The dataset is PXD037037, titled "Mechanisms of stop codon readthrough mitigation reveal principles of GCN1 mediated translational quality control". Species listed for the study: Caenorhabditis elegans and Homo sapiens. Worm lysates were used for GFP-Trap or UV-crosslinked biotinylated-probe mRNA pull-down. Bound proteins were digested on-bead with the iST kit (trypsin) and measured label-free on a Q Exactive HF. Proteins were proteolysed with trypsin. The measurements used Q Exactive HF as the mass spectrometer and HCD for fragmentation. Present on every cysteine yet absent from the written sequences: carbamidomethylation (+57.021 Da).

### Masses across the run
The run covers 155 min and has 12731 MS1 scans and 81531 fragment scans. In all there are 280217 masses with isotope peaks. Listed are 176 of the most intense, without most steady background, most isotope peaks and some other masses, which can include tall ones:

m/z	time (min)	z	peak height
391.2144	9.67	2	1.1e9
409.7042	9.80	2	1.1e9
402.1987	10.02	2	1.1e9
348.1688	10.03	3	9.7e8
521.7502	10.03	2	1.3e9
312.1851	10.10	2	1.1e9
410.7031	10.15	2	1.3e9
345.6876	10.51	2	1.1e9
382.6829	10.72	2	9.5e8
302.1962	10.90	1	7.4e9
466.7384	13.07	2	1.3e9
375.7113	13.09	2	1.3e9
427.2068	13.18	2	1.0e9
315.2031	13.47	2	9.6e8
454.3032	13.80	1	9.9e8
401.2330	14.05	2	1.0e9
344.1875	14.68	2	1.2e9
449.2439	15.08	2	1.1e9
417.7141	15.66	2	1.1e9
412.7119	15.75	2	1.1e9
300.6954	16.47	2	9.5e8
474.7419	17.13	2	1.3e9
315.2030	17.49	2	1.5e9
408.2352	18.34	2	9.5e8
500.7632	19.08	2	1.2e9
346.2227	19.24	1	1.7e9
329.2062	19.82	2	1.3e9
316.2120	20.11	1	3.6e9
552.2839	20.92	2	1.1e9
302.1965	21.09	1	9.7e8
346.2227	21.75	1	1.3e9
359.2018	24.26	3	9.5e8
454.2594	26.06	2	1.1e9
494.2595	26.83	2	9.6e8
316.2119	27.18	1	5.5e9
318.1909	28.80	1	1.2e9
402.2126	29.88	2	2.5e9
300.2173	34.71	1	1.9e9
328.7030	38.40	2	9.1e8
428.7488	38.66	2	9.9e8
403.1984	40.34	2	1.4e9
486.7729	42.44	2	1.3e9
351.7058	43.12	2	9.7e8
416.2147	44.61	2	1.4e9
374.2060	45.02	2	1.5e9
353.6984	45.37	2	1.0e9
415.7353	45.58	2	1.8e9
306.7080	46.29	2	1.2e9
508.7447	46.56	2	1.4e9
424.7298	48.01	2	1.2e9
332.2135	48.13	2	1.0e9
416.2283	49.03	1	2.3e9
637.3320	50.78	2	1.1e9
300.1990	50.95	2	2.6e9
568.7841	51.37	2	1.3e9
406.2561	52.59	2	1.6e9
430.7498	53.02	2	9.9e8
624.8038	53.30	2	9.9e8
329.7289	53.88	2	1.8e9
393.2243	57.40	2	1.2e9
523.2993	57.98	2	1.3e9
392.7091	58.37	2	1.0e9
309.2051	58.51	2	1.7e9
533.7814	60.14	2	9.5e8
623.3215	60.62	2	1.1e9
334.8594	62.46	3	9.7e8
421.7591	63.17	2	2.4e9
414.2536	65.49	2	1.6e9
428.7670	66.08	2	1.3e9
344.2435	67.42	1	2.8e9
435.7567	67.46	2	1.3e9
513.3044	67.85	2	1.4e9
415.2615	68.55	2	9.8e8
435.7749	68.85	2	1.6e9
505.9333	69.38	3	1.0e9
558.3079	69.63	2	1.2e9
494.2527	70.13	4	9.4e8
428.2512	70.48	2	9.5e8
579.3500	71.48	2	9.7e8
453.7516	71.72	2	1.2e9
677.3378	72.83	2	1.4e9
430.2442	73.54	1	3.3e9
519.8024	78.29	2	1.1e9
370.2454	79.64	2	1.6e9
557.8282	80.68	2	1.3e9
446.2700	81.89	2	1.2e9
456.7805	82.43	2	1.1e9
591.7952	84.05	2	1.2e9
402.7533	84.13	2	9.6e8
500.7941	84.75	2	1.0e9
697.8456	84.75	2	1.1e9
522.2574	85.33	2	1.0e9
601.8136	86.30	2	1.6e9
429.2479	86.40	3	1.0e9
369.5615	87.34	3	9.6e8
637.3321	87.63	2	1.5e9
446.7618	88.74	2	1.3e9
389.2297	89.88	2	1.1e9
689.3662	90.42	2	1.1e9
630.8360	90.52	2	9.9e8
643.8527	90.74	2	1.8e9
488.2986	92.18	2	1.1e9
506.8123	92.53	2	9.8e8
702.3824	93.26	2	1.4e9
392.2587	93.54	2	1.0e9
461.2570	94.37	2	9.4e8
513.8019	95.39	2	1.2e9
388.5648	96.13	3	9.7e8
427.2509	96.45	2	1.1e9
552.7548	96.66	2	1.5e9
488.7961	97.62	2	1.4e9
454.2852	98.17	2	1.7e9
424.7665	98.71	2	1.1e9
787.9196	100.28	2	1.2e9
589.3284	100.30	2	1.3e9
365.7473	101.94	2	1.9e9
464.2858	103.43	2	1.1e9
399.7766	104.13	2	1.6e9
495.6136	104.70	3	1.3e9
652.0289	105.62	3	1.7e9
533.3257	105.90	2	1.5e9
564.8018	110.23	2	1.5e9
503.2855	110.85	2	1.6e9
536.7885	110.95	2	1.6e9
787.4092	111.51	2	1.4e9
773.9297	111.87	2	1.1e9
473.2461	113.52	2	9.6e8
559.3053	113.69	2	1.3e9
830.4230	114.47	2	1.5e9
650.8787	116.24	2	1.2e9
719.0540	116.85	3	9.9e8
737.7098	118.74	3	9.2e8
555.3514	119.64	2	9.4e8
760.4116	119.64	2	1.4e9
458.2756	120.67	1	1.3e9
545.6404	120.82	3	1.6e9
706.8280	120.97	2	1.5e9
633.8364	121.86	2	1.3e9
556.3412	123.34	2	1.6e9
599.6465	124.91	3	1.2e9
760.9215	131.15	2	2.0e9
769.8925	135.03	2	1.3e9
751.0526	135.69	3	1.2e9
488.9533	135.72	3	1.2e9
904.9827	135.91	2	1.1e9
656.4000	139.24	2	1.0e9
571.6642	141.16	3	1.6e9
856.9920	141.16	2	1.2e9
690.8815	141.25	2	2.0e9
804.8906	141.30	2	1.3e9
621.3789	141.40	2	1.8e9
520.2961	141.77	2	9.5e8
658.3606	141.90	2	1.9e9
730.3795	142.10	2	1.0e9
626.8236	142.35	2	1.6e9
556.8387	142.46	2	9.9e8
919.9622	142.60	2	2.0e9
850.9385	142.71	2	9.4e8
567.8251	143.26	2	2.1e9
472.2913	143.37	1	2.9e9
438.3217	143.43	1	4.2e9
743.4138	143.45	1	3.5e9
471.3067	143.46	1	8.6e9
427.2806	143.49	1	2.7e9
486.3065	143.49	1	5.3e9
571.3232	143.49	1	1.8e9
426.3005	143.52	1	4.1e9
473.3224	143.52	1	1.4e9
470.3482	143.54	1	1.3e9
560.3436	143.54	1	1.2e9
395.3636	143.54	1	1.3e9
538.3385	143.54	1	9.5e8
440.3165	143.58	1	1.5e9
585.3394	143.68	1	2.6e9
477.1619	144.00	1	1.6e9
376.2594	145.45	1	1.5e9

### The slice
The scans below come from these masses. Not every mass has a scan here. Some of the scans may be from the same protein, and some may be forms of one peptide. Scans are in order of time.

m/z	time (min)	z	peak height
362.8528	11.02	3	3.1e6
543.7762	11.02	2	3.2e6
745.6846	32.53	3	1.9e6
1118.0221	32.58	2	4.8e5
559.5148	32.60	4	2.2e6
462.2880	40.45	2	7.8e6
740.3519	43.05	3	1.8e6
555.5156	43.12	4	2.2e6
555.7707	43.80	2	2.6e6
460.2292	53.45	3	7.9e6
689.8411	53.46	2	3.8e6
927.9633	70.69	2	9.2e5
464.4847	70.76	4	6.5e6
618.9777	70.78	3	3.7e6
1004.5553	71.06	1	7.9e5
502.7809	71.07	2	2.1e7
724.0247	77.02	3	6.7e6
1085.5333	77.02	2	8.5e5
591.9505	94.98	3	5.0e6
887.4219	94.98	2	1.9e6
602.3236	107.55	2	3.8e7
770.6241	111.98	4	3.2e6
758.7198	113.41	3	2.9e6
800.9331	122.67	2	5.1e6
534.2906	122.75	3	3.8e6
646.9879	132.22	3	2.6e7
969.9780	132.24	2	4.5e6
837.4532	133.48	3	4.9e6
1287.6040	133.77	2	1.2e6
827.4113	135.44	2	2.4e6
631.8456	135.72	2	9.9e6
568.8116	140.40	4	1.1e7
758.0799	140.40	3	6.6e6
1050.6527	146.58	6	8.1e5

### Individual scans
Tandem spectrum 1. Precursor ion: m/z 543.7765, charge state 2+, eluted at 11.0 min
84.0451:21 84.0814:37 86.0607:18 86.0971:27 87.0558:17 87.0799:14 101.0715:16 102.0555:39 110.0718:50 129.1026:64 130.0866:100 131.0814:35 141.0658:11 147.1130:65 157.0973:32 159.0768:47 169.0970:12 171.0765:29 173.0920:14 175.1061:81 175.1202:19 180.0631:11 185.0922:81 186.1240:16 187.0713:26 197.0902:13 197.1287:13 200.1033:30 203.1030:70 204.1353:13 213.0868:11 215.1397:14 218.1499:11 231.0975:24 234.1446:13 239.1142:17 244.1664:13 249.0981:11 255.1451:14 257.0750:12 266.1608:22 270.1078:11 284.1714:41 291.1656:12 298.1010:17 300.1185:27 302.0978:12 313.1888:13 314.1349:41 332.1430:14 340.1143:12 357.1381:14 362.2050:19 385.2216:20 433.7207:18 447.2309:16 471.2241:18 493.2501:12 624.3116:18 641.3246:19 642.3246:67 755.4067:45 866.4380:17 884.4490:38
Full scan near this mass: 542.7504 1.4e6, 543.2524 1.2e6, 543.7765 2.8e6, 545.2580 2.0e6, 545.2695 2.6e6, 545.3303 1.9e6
Marked peaks: 147.1130 y1 +K, 284.1714 y2 +H, 385.2216 y3 +T, 642.3246 y5 +EQ, 755.4067 y6 +I, 884.4490 y7 +E, 493.2501 y8(2+) +T, 203.1030 b2 +TT, 332.1430 b3 +E, 129.1026 y1-18, 130.0866 y1-17, 266.1608 y2-18, 624.3116 y5-18, 866.4380 y7-18, 433.7207 y7-18(2+), 185.0922 b2-18, 314.1349 b3-18, 175.1061 a2, 213.0868 int TE-18, 231.0975 int TE, 239.1142 int TH, 84.0451 Imm-E-18, 84.0814 Imm-K-17, 86.0971 Imm-L/I, 101.0715 Imm-Q, 102.0555 Imm-E, 110.0718 Imm-H
Ranked matches:
1. TTEIEQTHK | very strong

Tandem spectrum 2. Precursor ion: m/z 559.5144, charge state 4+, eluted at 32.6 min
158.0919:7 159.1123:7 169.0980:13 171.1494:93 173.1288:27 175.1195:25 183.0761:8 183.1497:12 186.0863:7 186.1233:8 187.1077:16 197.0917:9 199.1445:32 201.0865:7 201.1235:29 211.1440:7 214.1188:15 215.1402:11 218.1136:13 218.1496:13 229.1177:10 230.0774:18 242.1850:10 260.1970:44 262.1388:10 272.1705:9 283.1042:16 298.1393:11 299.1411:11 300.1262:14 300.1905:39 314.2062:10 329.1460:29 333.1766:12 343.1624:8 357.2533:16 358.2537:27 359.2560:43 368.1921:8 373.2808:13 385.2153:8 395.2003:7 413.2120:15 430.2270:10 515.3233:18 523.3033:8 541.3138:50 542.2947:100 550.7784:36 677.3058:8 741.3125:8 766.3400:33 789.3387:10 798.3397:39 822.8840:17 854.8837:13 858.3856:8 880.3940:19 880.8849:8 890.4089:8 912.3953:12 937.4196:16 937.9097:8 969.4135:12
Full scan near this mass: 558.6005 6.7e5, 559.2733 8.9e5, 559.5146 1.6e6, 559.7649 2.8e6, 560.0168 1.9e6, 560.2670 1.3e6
Marked peaks: 262.1388 y2 +DK, 333.1766 y3 +A, 741.3125 y7, 798.3397 y16(2+), 854.8837 y17(2+) +L, 912.3953 y18(2+) +D, 969.4135 y19(2+) +N, 199.1445 b2 +VV, 677.3058 y7-64, 766.3400 y16-64(2+), 789.3387 y16-18(2+), 822.8840 y17-64(2+), 880.3940 y18-64(2+), 937.4196 y19-64(2+), 171.1494 a2, 230.0774 int GGD, 329.1460 int VND, 343.1624 int NDL
Ranked matches:
1. VVVNDLGGDRHGTSSSSSM(+15.99)ADK | strong

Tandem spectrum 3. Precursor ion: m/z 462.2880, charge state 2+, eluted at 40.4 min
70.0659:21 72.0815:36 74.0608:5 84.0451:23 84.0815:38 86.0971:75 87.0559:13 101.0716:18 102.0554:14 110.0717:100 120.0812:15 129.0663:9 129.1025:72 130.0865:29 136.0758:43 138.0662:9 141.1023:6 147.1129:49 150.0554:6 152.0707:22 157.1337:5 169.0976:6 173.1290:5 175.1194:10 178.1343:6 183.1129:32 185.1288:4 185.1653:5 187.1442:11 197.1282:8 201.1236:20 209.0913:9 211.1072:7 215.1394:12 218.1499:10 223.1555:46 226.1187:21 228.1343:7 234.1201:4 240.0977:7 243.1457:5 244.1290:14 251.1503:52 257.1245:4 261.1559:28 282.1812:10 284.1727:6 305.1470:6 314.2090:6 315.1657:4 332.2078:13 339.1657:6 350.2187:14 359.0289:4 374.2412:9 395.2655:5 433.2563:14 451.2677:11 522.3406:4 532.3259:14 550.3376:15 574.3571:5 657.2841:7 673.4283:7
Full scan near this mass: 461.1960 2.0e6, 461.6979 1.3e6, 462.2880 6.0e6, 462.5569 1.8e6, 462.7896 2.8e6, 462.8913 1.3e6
Marked peaks: 147.1129 y1 +K, 261.1559 y2 +N, 374.2412 y3 +I, 574.3571 y5 +TV, 673.4283 y6 +V, 251.1503 b2 +HL, 350.2187 b3 +V, 451.2677 b4 +T, 550.3376 b5 +V, 129.1025 y1-18, 130.0865 y1-17, 243.1457 y2-18, 244.1290 y2-17, 433.2563 b4-18, 532.3259 b5-18, 223.1555 a2, 522.3406 a5, 173.1290 int VT-28, 183.1129 int VT-18, 201.1236 int VT, 228.1343 int IN, 314.2090 int LVT, 72.0815 Imm-V, 74.0608 Imm-T, 84.0815 Imm-K-17, 86.0971 Imm-L/I, 87.0559 Imm-N, 110.0717 Imm-H
Ranked matches:
1. HLVTVINK | very strong

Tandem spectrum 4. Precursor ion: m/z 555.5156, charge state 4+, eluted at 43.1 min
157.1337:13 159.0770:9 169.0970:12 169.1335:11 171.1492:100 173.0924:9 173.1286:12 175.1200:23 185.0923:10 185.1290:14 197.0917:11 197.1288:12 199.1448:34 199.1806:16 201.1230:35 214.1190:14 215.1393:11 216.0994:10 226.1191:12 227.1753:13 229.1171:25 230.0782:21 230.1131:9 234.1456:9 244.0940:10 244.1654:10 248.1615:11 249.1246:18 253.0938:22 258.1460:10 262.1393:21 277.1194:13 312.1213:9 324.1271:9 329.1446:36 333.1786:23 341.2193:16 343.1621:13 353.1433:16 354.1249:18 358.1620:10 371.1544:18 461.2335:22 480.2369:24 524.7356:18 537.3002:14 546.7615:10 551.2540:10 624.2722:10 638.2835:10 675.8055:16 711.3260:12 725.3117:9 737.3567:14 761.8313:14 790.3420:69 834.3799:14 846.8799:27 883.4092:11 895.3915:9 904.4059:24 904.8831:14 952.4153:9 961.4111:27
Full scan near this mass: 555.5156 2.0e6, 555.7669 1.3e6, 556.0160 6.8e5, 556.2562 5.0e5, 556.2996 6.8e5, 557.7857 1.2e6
Relative to scan 2, this peptide measures about 16.00 Da lighter. Recurring here: that scan's b2, y2 and y3. Moved by the same mass, divided by the ion's charge: that scan's y7 to 725.3117, y16(2+) to 790.3420, y17(2+) to 846.8799, y18(2+) to 904.4059, y19(2+) to 961.4111.
Marked peaks: 262.1393 y2 +DK, 333.1786 y3 +A, 551.2540 y5 +SM, 638.2835 y6 +S, 725.3117 y7 +S, 675.8055 y13(2+), 761.8313 y15(2+) +GD, 790.3420 y16(2+) +G, 846.8799 y17(2+) +L, 904.4059 y18(2+) +D, 961.4111 y19(2+) +N, 199.1448 b2 +VV, 895.3915 y18-18(2+), 952.4153 y19-18(2+), 171.1492 a2, 230.0782 int GGD, 329.1446 int VND, 343.1621 int NDL
Ranked matches:
1. VVVNDLGGDRHGTSSSSSMADK | very strong

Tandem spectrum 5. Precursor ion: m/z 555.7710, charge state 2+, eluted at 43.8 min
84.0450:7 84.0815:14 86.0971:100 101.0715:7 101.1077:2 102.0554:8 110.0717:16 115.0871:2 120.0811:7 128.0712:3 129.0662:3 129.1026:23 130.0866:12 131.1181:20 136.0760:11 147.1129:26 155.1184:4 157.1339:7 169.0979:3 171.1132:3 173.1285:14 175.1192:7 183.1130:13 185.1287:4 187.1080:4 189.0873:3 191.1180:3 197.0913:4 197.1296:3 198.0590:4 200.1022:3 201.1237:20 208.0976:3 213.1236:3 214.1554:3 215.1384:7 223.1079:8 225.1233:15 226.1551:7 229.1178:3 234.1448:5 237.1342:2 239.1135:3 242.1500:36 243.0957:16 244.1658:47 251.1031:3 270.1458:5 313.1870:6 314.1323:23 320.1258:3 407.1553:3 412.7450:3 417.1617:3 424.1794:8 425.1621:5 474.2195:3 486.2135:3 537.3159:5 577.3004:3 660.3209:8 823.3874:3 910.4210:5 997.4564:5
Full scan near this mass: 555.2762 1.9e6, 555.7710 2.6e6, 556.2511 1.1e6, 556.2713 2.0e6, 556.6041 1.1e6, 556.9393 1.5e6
Marked peaks: 147.1129 y1 +K, 244.1658 y2 +P, 474.2195 y4 +DD, 660.3209 y6 +SV, 823.3874 y7 +Y, 910.4210 y8 +S, 997.4564 y9 +S, 201.1237 b2 +LS, 129.1026 y1-18, 130.0866 y1-17, 226.1551 y2-18, 183.1130 b2-18, 270.1458 b3-18, 173.1285 a2, 169.0979 int SV-18, 187.1080 int SV, 223.1079 int SY-28, 251.1031 int SY, 417.1617 int SVDD, 84.0815 Imm-K-17, 86.0971 Imm-L/I, 101.1077 Imm-K, 136.0760 Imm-Y
Ranked matches:
1. LSSYSVDDPK | very strong

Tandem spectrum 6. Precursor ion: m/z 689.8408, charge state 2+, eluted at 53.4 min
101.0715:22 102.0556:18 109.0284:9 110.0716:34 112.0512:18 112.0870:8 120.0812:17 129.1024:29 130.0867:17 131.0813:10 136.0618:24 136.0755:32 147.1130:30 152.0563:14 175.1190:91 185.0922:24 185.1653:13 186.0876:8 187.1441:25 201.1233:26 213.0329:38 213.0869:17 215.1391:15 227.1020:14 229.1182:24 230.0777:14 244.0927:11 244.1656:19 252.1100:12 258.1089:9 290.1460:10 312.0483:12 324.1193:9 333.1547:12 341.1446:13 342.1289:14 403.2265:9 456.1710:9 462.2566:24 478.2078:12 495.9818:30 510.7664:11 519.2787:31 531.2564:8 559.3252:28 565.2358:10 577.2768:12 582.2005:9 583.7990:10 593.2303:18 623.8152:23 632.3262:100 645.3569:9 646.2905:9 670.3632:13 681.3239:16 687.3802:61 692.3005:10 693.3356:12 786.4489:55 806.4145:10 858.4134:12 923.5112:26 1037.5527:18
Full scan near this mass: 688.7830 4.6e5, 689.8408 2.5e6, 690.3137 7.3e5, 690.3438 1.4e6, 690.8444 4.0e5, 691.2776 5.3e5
Marked peaks: 175.1190 y1 +R, 290.1460 y2 +D, 403.2265 y3 +L, 559.3252 y5 +GV, 687.3802 y6 +Q, 786.4489 y7 +V, 923.5112 y8 +H, 462.2566 y8(2+), 1037.5527 y9 +N, 519.2787 y9(2+), 583.7990 y10(2+) +E, 632.3262 y11(2+) +P, 213.0869 b2 +DP, 342.1289 b3 +E, 456.1710 b4 +N, 593.2303 b5 +H, 692.3005 b6 +V, 510.7664 y9-17(2+), 623.8152 y11-17(2+), 324.1193 b3-18, 185.0922 a2, 565.2358 a5, 681.3239 prec-17(2+), 186.0876 int QG, 201.1233 int LD-28, 227.1020 int PE, 229.1182 int LD, 244.0927 int EN, 252.1100 int NH, 341.1446 int PEN, 478.2078 int PENH, 577.2768 int PENHV, 101.0715 Imm-Q, 102.0556 Imm-E, 110.0716 Imm-H, 112.0870 Imm-R-17
Ranked matches:
1. DPENHVQGVLDR | very strong

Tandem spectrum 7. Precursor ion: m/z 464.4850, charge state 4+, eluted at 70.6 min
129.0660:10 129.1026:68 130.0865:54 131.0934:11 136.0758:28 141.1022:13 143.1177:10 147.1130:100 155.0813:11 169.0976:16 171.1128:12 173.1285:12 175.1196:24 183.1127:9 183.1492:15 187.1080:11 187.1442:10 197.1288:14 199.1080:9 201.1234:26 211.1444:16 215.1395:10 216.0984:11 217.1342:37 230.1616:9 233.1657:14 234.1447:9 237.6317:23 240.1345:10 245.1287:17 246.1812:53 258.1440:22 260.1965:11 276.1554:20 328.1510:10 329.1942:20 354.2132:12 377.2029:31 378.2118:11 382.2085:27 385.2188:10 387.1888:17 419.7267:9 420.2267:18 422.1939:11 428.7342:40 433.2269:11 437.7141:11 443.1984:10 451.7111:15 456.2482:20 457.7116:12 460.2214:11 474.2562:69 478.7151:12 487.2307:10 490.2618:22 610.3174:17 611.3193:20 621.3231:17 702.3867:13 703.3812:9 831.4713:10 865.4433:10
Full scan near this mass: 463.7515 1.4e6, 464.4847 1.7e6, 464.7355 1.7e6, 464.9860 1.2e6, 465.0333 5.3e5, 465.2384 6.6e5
Marked peaks: 147.1130 y1 +K, 276.1554 y2 +E, 377.2029 y3 +T, 474.2562 y4 +P, 237.6317 y4(2+), 621.3231 y5 +F, 865.4433 y7 +PF, 433.2269 y7(2+), 216.0984 b2 +NT, 460.2214 b8(2+), 129.1026 y1-18, 130.0865 y1-17, 258.1440 y2-18, 456.2482 y4-18, 451.7111 b8-17(2+), 487.2307 b9-17(2+), 328.1510 int PTE
Ranked matches:
1. NTQTHTVHAPFFPTEK | very strong

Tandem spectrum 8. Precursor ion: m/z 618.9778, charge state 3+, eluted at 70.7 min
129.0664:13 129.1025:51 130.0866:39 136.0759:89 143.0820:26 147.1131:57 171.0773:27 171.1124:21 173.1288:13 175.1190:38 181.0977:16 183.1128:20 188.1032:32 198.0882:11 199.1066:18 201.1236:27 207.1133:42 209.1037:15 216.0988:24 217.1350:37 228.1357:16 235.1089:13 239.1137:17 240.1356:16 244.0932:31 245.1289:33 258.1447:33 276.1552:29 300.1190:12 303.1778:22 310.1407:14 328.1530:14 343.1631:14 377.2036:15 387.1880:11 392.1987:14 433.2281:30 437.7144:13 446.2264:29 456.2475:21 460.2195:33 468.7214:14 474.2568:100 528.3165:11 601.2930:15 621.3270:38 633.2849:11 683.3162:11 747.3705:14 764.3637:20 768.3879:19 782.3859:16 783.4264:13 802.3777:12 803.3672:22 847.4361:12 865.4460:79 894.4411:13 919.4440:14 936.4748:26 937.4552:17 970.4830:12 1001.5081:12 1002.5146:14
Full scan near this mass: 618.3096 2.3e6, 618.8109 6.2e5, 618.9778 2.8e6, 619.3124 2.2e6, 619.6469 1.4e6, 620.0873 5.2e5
Same neutral mass as scan 7, in a different charge state and at about the same time. Shared peaks include that scan's b8(2+), y1, y2, y3, y4, y5, y7 and y7(2+).
Marked peaks: 147.1131 y1 +K, 276.1552 y2 +E, 377.2036 y3 +T, 474.2568 y4 +P, 621.3270 y5 +F, 768.3879 y6 +F, 865.4460 y7 +P, 433.2281 y7(2+), 936.4748 y8 +A, 216.0988 b2 +NT, 683.3162 b6, 782.3859 b7 +V, 919.4440 b8 +H, 460.2195 b8(2+), 129.1025 y1-18, 130.0866 y1-17, 258.1447 y2-18, 456.2475 y4-18, 847.4361 y7-18, 747.3705 y13-18(2+), 198.0882 b2-18, 764.3637 b7-18, 188.1032 a2, 171.1124 int PT-28, 173.1288 int TV-28, 181.0977 int PT-18, 183.1128 int TV-18, 199.1066 int PT, 201.1236 int TV, 209.1037 int HA, 217.1350 int PF-28, 239.1137 int TH, 245.1289 int PF, 310.1407 int PTE-18, 328.1530 int PTE, 392.1987 int PFF
Ranked matches:
1. NTQTHTVHAPFFPTEK | very strong

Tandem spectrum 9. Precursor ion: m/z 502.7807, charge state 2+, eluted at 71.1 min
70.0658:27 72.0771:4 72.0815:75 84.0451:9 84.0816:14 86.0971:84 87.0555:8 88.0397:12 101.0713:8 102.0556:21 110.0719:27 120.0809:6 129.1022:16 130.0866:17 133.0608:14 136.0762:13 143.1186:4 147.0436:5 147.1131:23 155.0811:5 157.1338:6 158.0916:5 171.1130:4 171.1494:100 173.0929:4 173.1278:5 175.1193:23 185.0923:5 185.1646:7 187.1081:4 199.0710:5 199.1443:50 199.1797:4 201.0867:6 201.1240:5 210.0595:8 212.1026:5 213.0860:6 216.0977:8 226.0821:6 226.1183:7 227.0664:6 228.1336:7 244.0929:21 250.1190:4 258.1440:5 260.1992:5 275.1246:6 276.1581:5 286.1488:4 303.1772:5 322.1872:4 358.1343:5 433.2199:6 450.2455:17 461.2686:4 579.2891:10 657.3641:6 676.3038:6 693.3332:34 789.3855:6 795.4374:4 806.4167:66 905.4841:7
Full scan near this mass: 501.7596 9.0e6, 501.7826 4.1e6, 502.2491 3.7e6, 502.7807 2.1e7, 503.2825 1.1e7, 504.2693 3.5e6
Marked peaks: 175.1193 y1 +R, 303.1772 y2 +Q, 450.2455 y3 +F, 579.2891 y4 +E, 693.3332 y5 +N, 806.4167 y6 +L, 905.4841 y7 +V, 199.1443 b2 +VV, 158.0916 y1-17, 286.1488 y2-17, 433.2199 y3-17, 676.3038 y5-17, 789.3855 y6-17, 171.1494 a2, 216.0977 int NE-28, 226.0821 int NE-18, 228.1336 int LN, 244.0929 int NE, 72.0815 Imm-V, 84.0451 Imm-E-18, 86.0971 Imm-L/I, 87.0555 Imm-N, 101.0713 Imm-Q, 102.0556 Imm-E, 120.0809 Imm-F
Ranked matches:
1. VVLNEFQR | very strong

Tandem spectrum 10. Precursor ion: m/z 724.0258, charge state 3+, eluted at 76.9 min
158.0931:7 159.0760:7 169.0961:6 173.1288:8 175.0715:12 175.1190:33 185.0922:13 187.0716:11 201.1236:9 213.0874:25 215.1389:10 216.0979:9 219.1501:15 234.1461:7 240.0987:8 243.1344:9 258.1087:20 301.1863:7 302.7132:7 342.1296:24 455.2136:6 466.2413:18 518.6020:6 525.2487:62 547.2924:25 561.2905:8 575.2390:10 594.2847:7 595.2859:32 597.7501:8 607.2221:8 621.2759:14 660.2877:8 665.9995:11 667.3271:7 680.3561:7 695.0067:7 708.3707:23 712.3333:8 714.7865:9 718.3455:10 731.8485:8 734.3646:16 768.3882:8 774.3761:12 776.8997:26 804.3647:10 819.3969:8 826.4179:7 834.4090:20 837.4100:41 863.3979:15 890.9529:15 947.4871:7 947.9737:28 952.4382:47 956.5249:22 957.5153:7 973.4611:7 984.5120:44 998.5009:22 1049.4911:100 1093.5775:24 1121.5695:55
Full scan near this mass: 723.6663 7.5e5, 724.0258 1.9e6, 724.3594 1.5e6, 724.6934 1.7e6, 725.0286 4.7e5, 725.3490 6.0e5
Marked peaks: 175.1190 y1 +R, 466.2413 y3 +QY, 595.2859 y4 +E, 708.3707 y5 +I, 837.4100 y6 +E, 952.4382 y7 +D, 1049.4911 y8 +P, 525.2487 y8(2+), 776.8997 y12(2+), 834.4090 y13(2+) +D, 890.9529 y14(2+) +L, 947.9737 y15(2+) +N, 998.5009 y16(2+) +T, 665.9995 y16(3+), 175.0715 b2 +SS, 774.3761 b7, 984.5120 b9 +PL, 1121.5695 b10 +H, 561.2905 b10(2+), 667.3271 b12(2+) +PD, 731.8485 b13(2+) +E, 158.0931 y1-17, 819.3969 y6-18, 768.3882 y12-17(2+), 258.1087 b3-18, 1093.5775 a10, 718.3455 prec-17(3+), 185.0922 int PD-28, 213.0874 int PD, 215.1389 int EI-28, 216.0979 int TN, 243.1344 int EI, 342.1296 int PDE, 455.2136 int PDEI
Ranked matches:
1. SSTNLDRPLHPDEIEQYR | very strong

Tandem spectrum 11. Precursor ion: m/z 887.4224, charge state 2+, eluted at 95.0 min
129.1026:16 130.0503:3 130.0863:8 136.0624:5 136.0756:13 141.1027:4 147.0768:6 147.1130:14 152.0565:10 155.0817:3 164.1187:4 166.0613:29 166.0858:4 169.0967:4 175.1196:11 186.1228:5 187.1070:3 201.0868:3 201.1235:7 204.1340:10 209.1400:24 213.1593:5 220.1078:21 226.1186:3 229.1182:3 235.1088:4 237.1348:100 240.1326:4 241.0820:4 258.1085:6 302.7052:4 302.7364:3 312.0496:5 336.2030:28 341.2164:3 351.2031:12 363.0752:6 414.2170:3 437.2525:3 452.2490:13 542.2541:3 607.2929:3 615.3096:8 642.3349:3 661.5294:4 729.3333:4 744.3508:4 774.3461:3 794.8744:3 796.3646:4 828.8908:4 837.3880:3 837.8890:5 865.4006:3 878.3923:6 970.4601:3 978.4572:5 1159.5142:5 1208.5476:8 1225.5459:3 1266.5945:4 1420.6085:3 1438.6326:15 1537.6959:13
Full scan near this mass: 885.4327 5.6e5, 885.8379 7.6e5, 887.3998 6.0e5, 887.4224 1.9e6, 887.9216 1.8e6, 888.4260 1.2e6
Marked peaks: 147.1130 y1 +K, 204.1340 y2 +G, 351.2031 y3 +F, 452.2490 y4 +T, 615.3096 y5 +Y, 744.3508 y6 +E, 978.4572 y8 +SF, 1208.5476 y10 +TE, 1438.6326 y12 +TE, 1537.6959 y13 +V, 837.8890 y14(2+) +H, 237.1348 b2 +VH, 336.2030 b3 +V, 437.2525 b4 +T, 1159.5142 b10, 129.1026 y1-18, 130.0863 y1-17, 186.1228 y2-18, 187.1070 y2-17, 1420.6085 y12-18, 828.8908 y14-18(2+), 865.4006 b8-18, 209.1400 a2, 201.1235 int VT, 235.1088 int SF, 136.0756 Imm-Y
Ranked matches:
1. VHVTETESFEYTFGK | very strong

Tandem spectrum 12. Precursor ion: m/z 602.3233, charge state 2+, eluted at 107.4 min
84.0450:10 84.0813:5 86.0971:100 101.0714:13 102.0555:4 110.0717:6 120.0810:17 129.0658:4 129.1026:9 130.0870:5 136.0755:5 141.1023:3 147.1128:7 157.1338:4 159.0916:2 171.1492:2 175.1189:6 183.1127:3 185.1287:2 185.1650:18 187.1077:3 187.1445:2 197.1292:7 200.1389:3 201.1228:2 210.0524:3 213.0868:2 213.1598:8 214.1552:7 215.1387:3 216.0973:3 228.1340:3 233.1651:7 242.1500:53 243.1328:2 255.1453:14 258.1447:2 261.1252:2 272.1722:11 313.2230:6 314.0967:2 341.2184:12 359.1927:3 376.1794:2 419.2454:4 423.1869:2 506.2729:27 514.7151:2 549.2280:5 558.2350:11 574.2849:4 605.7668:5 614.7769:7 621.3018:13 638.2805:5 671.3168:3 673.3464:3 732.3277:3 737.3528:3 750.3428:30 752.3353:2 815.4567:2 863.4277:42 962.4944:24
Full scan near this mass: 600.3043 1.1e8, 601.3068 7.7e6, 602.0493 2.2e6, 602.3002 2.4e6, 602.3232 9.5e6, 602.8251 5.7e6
Marked peaks: 175.1189 y1 +R, 272.1722 y2 +P, 419.2454 y3 +F, 506.2729 y4 +S, 621.3018 y5 +D, 750.3428 y6 +E, 863.4277 y7 +I, 962.4944 y8 +V, 129.0658 b2 +GA, 242.1500 b3 +I, 341.2184 b4 +V, 255.1453 y2-17, 732.3277 y6-18, 101.0714 a2, 214.1552 a3, 313.2230 a4, 157.1338 int AI-28, 185.1287 int AI, 185.1650 int IV-28, 213.1598 int IV, 215.1387 int IE-28, 243.1328 int IE, 84.0450 Imm-E-18, 86.0971 Imm-L/I, 102.0555 Imm-E, 120.0810 Imm-F
Ranked matches:
1. GAIVIEDSFPR | very strong

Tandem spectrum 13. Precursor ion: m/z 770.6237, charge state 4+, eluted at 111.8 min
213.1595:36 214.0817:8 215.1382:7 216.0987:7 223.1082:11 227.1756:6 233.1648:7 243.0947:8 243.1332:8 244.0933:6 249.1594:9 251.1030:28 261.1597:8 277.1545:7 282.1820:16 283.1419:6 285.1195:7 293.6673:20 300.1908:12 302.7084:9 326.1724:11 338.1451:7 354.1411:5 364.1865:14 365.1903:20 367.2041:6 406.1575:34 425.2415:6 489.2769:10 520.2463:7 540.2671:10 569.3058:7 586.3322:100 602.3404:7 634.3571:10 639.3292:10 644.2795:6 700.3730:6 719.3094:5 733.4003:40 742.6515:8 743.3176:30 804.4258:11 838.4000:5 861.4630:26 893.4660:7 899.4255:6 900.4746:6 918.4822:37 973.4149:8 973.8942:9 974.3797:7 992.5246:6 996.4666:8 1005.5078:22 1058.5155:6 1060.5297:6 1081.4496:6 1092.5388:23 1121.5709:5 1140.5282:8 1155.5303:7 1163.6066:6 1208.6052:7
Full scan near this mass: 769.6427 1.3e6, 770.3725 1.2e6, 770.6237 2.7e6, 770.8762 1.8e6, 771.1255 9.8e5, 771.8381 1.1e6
Marked peaks: 489.2769 y4, 586.3322 y5 +P, 293.6673 y5(2+), 733.4003 y6 +F, 367.2041 y6(2+), 804.4258 y7 +A, 861.4630 y8 +G, 918.4822 y9 +G, 1005.5078 y10 +S, 1092.5388 y11 +S, 213.1595 b2 +LV, 300.1908 b3 +S, 1121.5709 b10, 1208.6052 b11 +S, 569.3058 y5-17, 900.4746 y9-18, 282.1820 b3-18, 639.3292 b12-18(2+), 215.1382 int LE-28, 216.0987 int SGA, 227.1756 int IL, 243.1332 int LE, 338.1451 int HEA
Ranked matches:
1. LVSILEEHEASSGSSSASSGASSGGAFPSNIR at M+1 | strong

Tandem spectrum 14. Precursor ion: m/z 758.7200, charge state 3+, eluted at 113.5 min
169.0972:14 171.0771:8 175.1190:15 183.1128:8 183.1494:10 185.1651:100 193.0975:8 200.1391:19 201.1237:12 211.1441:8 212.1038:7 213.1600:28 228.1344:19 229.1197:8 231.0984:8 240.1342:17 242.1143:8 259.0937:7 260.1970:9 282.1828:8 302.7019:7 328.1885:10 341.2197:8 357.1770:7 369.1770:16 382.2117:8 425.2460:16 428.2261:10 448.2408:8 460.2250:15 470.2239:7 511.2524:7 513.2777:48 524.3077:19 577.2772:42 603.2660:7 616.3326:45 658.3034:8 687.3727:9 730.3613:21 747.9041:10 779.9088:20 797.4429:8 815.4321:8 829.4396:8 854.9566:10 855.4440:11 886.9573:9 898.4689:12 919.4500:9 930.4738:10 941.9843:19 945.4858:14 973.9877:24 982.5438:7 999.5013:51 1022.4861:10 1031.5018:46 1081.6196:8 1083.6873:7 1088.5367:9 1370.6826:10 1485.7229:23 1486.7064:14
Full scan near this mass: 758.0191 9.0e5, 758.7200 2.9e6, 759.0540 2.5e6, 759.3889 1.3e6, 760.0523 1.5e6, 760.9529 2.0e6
Marked peaks: 175.1190 y1 +R, 577.2772 y5, 919.4500 y8 +ARD, 460.2250 y8(2+), 730.3613 y13(2+), 779.9088 y14(2+) +V, 829.4396 y15(2+) +V, 886.9573 y16(2+) +D, 930.4738 y17(2+) +S, 973.9877 y18(2+) +S, 1031.5018 y19(2+) +D, 213.1600 b2 +VI, 328.1885 b3 +D, 513.2777 y5-64, 855.4440 y8-64, 428.2261 y8-64(2+), 747.9041 y14-64(2+), 797.4429 y15-64(2+), 854.9566 y16-64(2+), 898.4689 y17-64(2+), 941.9843 y18-64(2+), 999.5013 y19-64(2+), 1022.4861 y19-18(2+), 185.1651 a2
Ranked matches:
1. VIDSSDVVVQVVDARDPM(+15.99)GTR | very strong

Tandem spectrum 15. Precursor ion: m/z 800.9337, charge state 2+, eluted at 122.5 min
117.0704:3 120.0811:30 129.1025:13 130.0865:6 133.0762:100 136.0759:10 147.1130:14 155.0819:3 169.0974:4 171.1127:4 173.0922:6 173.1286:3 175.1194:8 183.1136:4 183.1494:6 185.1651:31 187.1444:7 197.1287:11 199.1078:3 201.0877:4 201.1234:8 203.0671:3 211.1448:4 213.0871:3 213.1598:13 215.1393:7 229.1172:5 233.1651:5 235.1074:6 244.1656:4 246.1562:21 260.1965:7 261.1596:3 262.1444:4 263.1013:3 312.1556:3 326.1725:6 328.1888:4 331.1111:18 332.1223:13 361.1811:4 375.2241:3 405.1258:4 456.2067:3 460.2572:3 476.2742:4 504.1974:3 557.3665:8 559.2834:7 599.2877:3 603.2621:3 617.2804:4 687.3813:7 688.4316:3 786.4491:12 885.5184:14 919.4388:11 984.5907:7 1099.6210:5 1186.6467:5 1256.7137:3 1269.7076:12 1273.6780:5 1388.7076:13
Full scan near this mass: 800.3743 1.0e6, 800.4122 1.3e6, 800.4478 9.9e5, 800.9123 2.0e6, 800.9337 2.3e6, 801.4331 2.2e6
Compared with scan 14, the neutral mass is about 673.29 Da lighter. The peaks in common include that scan's b2, b3 and y1.
Marked peaks: 175.1194 y1 +R, 246.1562 y2 +A, 361.1811 y3 +D, 460.2572 y4 +V, 687.3813 y6 +QV, 786.4491 y7 +V, 885.5184 y8 +V, 984.5907 y9 +V, 1099.6210 y10 +D, 1186.6467 y11 +S, 1273.6780 y12 +S, 1388.7076 y13 +D, 213.1598 b2 +VI, 328.1888 b3 +D, 617.2804 b6 +SSD, 185.1651 a2, 405.1258 int DSSD
Ranked matches:
1. VIDSSDVVVQVVDAR | very strong

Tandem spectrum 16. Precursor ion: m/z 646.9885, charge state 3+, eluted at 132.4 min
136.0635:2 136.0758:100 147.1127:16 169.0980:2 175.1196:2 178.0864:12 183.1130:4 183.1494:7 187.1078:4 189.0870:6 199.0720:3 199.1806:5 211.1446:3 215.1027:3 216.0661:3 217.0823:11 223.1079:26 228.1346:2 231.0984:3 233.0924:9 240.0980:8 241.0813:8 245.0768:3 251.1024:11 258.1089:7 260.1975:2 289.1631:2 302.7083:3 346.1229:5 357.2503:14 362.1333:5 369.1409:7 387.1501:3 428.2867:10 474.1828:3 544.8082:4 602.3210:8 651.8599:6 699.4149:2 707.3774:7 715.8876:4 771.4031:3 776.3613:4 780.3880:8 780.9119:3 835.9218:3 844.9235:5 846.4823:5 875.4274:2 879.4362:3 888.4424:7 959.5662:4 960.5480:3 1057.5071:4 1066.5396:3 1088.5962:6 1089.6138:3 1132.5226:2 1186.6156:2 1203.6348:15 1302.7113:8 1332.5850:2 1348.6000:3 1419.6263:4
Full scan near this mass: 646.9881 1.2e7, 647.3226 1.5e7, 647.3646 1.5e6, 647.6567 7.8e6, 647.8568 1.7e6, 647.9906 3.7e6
Marked peaks: 147.1127 y1 +K, 260.1975 y2 +I, 357.2503 y3 +P, 428.2867 y4 +A, 699.4149 y6 +RD, 846.4823 y7 +F, 959.5662 y8 +L, 544.8082 y9(2+) +E, 1203.6348 y10 +D, 602.3210 y10(2+), 1302.7113 y11 +V, 651.8599 y11(2+), 715.8876 y12(2+) +Q, 844.9235 y14(2+) +EE, 888.4424 y15(2+) +S, 251.1024 b2 +YS, 1186.6156 y10-17, 707.3774 y12-17(2+), 771.4031 y13-18(2+), 835.9218 y14-18(2+), 879.4362 y15-18(2+), 233.0924 b2-18, 362.1333 b3-18, 223.1079 a2, 169.0980 int AP, 183.1494 int PI-28, 187.1078 int VD-28, 189.0870 int SE-28, 199.0720 int SE-18, 211.1446 int PI, 215.1027 int VD, 217.0823 int SE, 228.1346 int QV, 240.0980 int EQ-18, 245.0768 int DE, 258.1089 int EQ, 346.1229 int SEE, 369.1409 int EEQ-18, 387.1501 int EEQ, 474.1828 int SEEQ, 136.0758 Imm-Y
Ranked matches:
1. YSEEQVDELFRDAPIK | very strong

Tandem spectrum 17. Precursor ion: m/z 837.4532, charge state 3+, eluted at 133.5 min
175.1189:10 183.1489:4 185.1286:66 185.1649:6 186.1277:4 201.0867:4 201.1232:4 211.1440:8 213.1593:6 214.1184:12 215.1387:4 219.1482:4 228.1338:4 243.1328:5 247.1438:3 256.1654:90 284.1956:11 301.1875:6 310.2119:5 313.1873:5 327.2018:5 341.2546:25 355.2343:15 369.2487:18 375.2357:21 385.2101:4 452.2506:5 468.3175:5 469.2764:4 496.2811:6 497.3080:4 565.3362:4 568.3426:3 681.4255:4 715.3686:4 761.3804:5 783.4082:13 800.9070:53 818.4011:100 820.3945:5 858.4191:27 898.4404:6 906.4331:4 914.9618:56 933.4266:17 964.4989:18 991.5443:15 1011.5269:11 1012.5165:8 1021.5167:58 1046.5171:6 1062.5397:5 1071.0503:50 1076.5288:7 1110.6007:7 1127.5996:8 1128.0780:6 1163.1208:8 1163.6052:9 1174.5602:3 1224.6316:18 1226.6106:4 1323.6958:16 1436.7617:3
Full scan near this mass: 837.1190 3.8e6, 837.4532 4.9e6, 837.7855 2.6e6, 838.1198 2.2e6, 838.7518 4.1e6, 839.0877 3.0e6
Marked peaks: none made
Ranked matches: unknown
A peptide near this m/z would explain some peaks: LAAIVNVIDGNRVQIDGPSSDVTR, 3+, precursor 837.12. Ions: 175.1189 y1, 185.1286 b2, 256.1654 b3, 369.2487 b4, 375.2357 y3, 468.3175 b5, 681.4255 b7, 761.3804 y7, 818.4011 y8, 933.4266 y9, 1046.5171 y10

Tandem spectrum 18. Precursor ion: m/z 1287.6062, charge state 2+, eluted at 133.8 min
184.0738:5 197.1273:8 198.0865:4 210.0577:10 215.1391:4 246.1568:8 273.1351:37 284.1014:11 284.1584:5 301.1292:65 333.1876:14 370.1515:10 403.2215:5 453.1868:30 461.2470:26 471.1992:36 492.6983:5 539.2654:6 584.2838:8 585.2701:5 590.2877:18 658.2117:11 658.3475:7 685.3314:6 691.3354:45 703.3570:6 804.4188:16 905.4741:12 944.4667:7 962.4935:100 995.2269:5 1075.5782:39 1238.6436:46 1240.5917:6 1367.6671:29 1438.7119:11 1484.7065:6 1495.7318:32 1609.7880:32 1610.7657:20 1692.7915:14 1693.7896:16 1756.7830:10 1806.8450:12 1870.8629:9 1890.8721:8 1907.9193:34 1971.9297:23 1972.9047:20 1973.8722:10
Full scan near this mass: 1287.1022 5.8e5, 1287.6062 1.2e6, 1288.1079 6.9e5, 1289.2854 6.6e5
Marked peaks: 246.1568 y2 +AR, 333.1876 y3 +S, 461.2470 y4 +Q, 590.2877 y5 +E, 691.3354 y6 +T, 804.4188 y7 +I, 905.4741 y8 +T, 962.4935 y9 +G, 1075.5782 y10 +I, 1238.6436 y11 +Y, 1367.6671 y12 +E, 1438.7119 y13 +A, 1495.7318 y14 +G, 1609.7880 y15 +N, 1756.7830 y16 +M(+15.99), 1870.8629 y17 +N, 1971.9297 y18 +T, 301.1292 b2 +NW, 944.4667 y9-18, 1907.9193 y18-64, 284.1014 b2-17, 370.1515 b3-18, 471.1992 b4-18, 584.2838 b5-18, 585.2701 b5-17, 685.3314 b6-18, 273.1351 a2, 197.1273 int TI-18, 215.1391 int TI, 403.2215 int STIT
Ranked matches:
1. NWSTITNM(+15.99)NGAEYIGTITEQSAR at M+1 | very strong

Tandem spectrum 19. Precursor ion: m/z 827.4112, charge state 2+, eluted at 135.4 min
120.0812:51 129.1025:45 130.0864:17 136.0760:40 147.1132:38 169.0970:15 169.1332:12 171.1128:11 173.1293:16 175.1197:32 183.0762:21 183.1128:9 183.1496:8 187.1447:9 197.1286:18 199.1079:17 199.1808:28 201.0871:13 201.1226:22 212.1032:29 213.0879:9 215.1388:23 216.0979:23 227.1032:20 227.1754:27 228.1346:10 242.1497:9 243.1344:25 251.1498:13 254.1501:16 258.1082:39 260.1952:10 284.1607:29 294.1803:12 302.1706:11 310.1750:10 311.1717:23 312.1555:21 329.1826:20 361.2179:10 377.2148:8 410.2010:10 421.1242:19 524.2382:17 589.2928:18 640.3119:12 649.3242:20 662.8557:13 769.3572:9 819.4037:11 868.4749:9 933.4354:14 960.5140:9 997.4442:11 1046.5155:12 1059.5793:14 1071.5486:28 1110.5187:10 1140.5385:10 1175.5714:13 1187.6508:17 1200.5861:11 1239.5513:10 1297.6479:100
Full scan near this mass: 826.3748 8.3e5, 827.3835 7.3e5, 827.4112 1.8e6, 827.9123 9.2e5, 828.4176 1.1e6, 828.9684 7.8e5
Marked peaks: 175.1197 y1 +R, 377.2148 y3 +TT, 589.2928 y5 +PD, 997.4442 y8 +NFM(+15.99), 1110.5187 y9 +I, 1239.5513 y10 +E, 302.1706 b3 +STL, 819.4037 y7-64, 933.4354 y8-64, 1175.5714 y10-64, 284.1607 b3-18, 120.0812 Imm-F
Ranked matches:
1. STLLEINFM(+15.99)PDTTR | strong

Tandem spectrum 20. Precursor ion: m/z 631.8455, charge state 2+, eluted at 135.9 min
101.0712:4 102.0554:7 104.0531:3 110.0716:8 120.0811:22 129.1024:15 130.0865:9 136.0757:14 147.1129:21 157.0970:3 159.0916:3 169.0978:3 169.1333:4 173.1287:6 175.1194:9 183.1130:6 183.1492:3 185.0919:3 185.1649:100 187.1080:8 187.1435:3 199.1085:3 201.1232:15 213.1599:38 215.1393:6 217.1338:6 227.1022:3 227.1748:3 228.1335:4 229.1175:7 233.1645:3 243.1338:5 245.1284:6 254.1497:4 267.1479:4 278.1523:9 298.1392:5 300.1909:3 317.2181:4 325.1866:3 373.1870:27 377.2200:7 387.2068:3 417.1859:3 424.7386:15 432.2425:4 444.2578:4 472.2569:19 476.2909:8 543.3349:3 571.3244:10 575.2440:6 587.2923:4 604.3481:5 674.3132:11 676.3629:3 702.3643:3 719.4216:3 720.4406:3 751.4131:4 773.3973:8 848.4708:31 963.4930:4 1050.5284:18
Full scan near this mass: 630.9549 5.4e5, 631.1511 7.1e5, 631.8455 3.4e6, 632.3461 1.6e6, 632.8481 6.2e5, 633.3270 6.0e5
Marked peaks: 147.1129 y1 +K, 278.1523 y2 +M, 377.2200 y3 +V, 476.2909 y4 +V, 604.3481 y5 +Q, 751.4131 y6 +F, 848.4708 y7 +P, 424.7386 y7(2+), 963.4930 y8 +D, 1050.5284 y9 +S, 213.1599 b2 +VL, 300.1909 b3 +S, 129.1024 y1-18, 130.0865 y1-17, 185.1649 a2, 173.1287 int LS-28, 183.1130 int LS-18, 201.1232 int LS, 217.1338 int PF-28, 228.1335 int QV, 245.1284 int PF, 373.1870 int PFQ, 472.2569 int PFQV, 571.3244 int PFQVV, 702.3643 int PFQVVM, 101.0712 Imm-Q, 104.0531 Imm-M, 120.0811 Imm-F
Ranked matches:
1. VLSDPFQVVMK | very strong

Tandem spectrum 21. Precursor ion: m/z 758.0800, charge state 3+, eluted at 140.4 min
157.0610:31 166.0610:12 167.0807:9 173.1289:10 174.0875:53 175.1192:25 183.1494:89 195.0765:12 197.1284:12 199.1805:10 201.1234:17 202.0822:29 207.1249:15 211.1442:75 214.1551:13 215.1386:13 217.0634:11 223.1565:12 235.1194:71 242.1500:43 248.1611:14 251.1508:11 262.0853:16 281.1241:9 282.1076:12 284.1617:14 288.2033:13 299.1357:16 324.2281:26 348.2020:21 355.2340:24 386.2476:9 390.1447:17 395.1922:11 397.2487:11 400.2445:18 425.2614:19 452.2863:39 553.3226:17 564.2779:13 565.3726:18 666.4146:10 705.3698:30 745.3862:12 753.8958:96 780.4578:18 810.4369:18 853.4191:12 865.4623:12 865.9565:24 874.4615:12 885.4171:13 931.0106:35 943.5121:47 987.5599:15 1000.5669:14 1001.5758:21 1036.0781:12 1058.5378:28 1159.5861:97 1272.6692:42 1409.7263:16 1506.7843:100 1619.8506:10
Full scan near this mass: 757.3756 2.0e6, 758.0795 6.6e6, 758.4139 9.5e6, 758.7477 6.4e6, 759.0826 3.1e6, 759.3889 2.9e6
Marked peaks: 175.1192 y1 +R, 288.2033 y2 +L, 425.2614 y3 +H, 553.3226 y4 +Q, 780.4578 y6 +NL, 943.5121 y7 +Y, 1058.5378 y8 +D, 1159.5861 y9 +T, 1272.6692 y10 +I, 1409.7263 y11 +H, 705.3698 y11(2+), 1506.7843 y12 +P, 753.8958 y12(2+), 810.4369 y13(2+) +L, 874.4615 y14(2+) +Q, 931.0106 y15(2+) +L, 987.5599 y16(2+) +L, 1036.0781 y17(2+) +P, 202.0822 b2 +NS, 299.1357 b3 +P, 1000.5669 b9, 745.3862 y12-17(2+), 865.4623 y14-18(2+), 865.9565 y14-17(2+), 281.1241 b3-18, 282.1076 b3-17, 395.1922 b4-17, 174.0875 a2, 183.1494 int PL-28, 197.1284 int IT-18, 207.1249 int PH-28, 211.1442 int PL, 214.1551 int LQ-28, 215.1386 int IT, 223.1565 int HI-28, 235.1194 int PH, 242.1500 int LQ, 251.1508 int HI, 324.2281 int PLL, 348.2020 int LPH, 355.2340 int LLQ, 452.2863 int PLLQ, 564.2779 int PHITD, 565.3726 int PLLQL
Ranked matches:
1. NSPLLQLPHITDYNLQHLR | very strong

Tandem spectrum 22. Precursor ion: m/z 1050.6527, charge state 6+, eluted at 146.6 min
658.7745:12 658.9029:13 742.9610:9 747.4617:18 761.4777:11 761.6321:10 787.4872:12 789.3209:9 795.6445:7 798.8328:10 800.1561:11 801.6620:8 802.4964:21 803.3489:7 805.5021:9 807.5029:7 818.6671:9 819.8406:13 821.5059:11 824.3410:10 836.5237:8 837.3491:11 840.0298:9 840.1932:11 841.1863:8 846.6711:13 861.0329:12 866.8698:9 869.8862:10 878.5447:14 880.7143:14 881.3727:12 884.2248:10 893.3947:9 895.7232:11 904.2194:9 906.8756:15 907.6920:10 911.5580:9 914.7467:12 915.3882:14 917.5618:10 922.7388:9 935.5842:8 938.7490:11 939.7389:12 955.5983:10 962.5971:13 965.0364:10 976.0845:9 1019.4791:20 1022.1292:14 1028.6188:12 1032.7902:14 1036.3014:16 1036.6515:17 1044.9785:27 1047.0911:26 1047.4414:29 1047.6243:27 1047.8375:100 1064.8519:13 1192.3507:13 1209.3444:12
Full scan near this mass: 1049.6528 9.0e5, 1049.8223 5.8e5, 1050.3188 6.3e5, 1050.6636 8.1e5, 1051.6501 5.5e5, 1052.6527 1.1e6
Marked peaks: none made
Ranked matches: unknown

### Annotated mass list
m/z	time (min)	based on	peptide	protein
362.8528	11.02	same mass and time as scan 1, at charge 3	TTEIEQTHK	dnj-29
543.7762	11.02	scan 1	TTEIEQTHK	dnj-29
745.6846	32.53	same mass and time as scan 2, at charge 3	VVVNDLGGDRHGTSSSSSM(+15.99)ADK	dhs-28
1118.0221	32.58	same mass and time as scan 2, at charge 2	VVVNDLGGDRHGTSSSSSM(+15.99)ADK	dhs-28
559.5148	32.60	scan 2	VVVNDLGGDRHGTSSSSSM(+15.99)ADK	dhs-28
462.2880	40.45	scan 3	HLVTVINK	ngp-1
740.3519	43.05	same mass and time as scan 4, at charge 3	VVVNDLGGDRHGTSSSSSMADK	dhs-28
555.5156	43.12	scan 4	VVVNDLGGDRHGTSSSSSMADK	dhs-28
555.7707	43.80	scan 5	LSSYSVDDPK	ttll-12
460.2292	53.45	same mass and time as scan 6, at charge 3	DPENHVQGVLDR	ngp-1
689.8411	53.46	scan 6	DPENHVQGVLDR	ngp-1
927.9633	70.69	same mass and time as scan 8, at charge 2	NTQTHTVHAPFFPTEK	dnj-29
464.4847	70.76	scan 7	NTQTHTVHAPFFPTEK	dnj-29
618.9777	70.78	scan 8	NTQTHTVHAPFFPTEK	dnj-29
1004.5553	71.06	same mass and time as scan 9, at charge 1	VVLNEFQR	ngp-1
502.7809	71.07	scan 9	VVLNEFQR	ngp-1
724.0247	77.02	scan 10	SSTNLDRPLHPDEIEQYR	C51G7.4
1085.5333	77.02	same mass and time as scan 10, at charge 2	SSTNLDRPLHPDEIEQYR	C51G7.4
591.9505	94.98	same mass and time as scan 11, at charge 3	VHVTETESFEYTFGK	ngp-1
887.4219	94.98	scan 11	VHVTETESFEYTFGK	ngp-1
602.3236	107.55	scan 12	GAIVIEDSFPR	C51G7.4
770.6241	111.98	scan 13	LVSILEEHEASSGSSSASSGASSGGAFPSNIR at M+1	dhs-28
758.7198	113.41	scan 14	VIDSSDVVVQVVDARDPM(+15.99)GTR	ngp-1
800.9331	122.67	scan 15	VIDSSDVVVQVVDAR	ngp-1
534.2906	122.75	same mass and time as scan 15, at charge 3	VIDSSDVVVQVVDAR	ngp-1
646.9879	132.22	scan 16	YSEEQVDELFRDAPIK	mlc-4
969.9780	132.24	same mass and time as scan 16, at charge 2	YSEEQVDELFRDAPIK	mlc-4
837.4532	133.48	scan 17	unknown	-
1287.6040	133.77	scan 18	NWSTITNM(+15.99)NGAEYIGTITEQSAR at M+1	dhs-28
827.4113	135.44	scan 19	STLLEINFM(+15.99)PDTTR	ttll-12
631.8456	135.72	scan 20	VLSDPFQVVMK	ngp-1
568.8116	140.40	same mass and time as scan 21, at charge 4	NSPLLQLPHITDYNLQHLR	dnj-29
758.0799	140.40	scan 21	NSPLLQLPHITDYNLQHLR	dnj-29
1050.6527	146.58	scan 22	unknown	-

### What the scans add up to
- Scans 1, 7, 8 and 21: 3 peptides of J domain-containing protein (dnj-29, Q9U1V9). These scans cover residues 96-104, 381-399 and 626-641 of its 752 residues.
- Scans 2, 4, 13 and 18: 3 peptides of SCP2 domain-containing protein (dhs-28, Q21481). These scans cover residues 34-55 and 266-320 of its 436 residues.
- Scans 3, 6, 9, 11, 14, 15 and 20: 7 peptides of Nucleolar GTP-binding protein 2 (ngp-1, Q9XXN4). These scans cover residues 120-130, 148-162, 228-248, 264-271, 404-415 and 461-468 of its 651 residues.
- Scans 5 and 19: 2 peptides of Tubulin--tyrosine ligase-like protein 12 (ttll-12, Q09512). These scans cover residues 160-169 and 620-633 of its 662 residues.
- Scans 10 and 12: 2 peptides of Uncharacterized protein C51G7.4 (C51G7.4, Q9N5W1). These scans cover residues 181-198 and 500-510 of its 579 residues.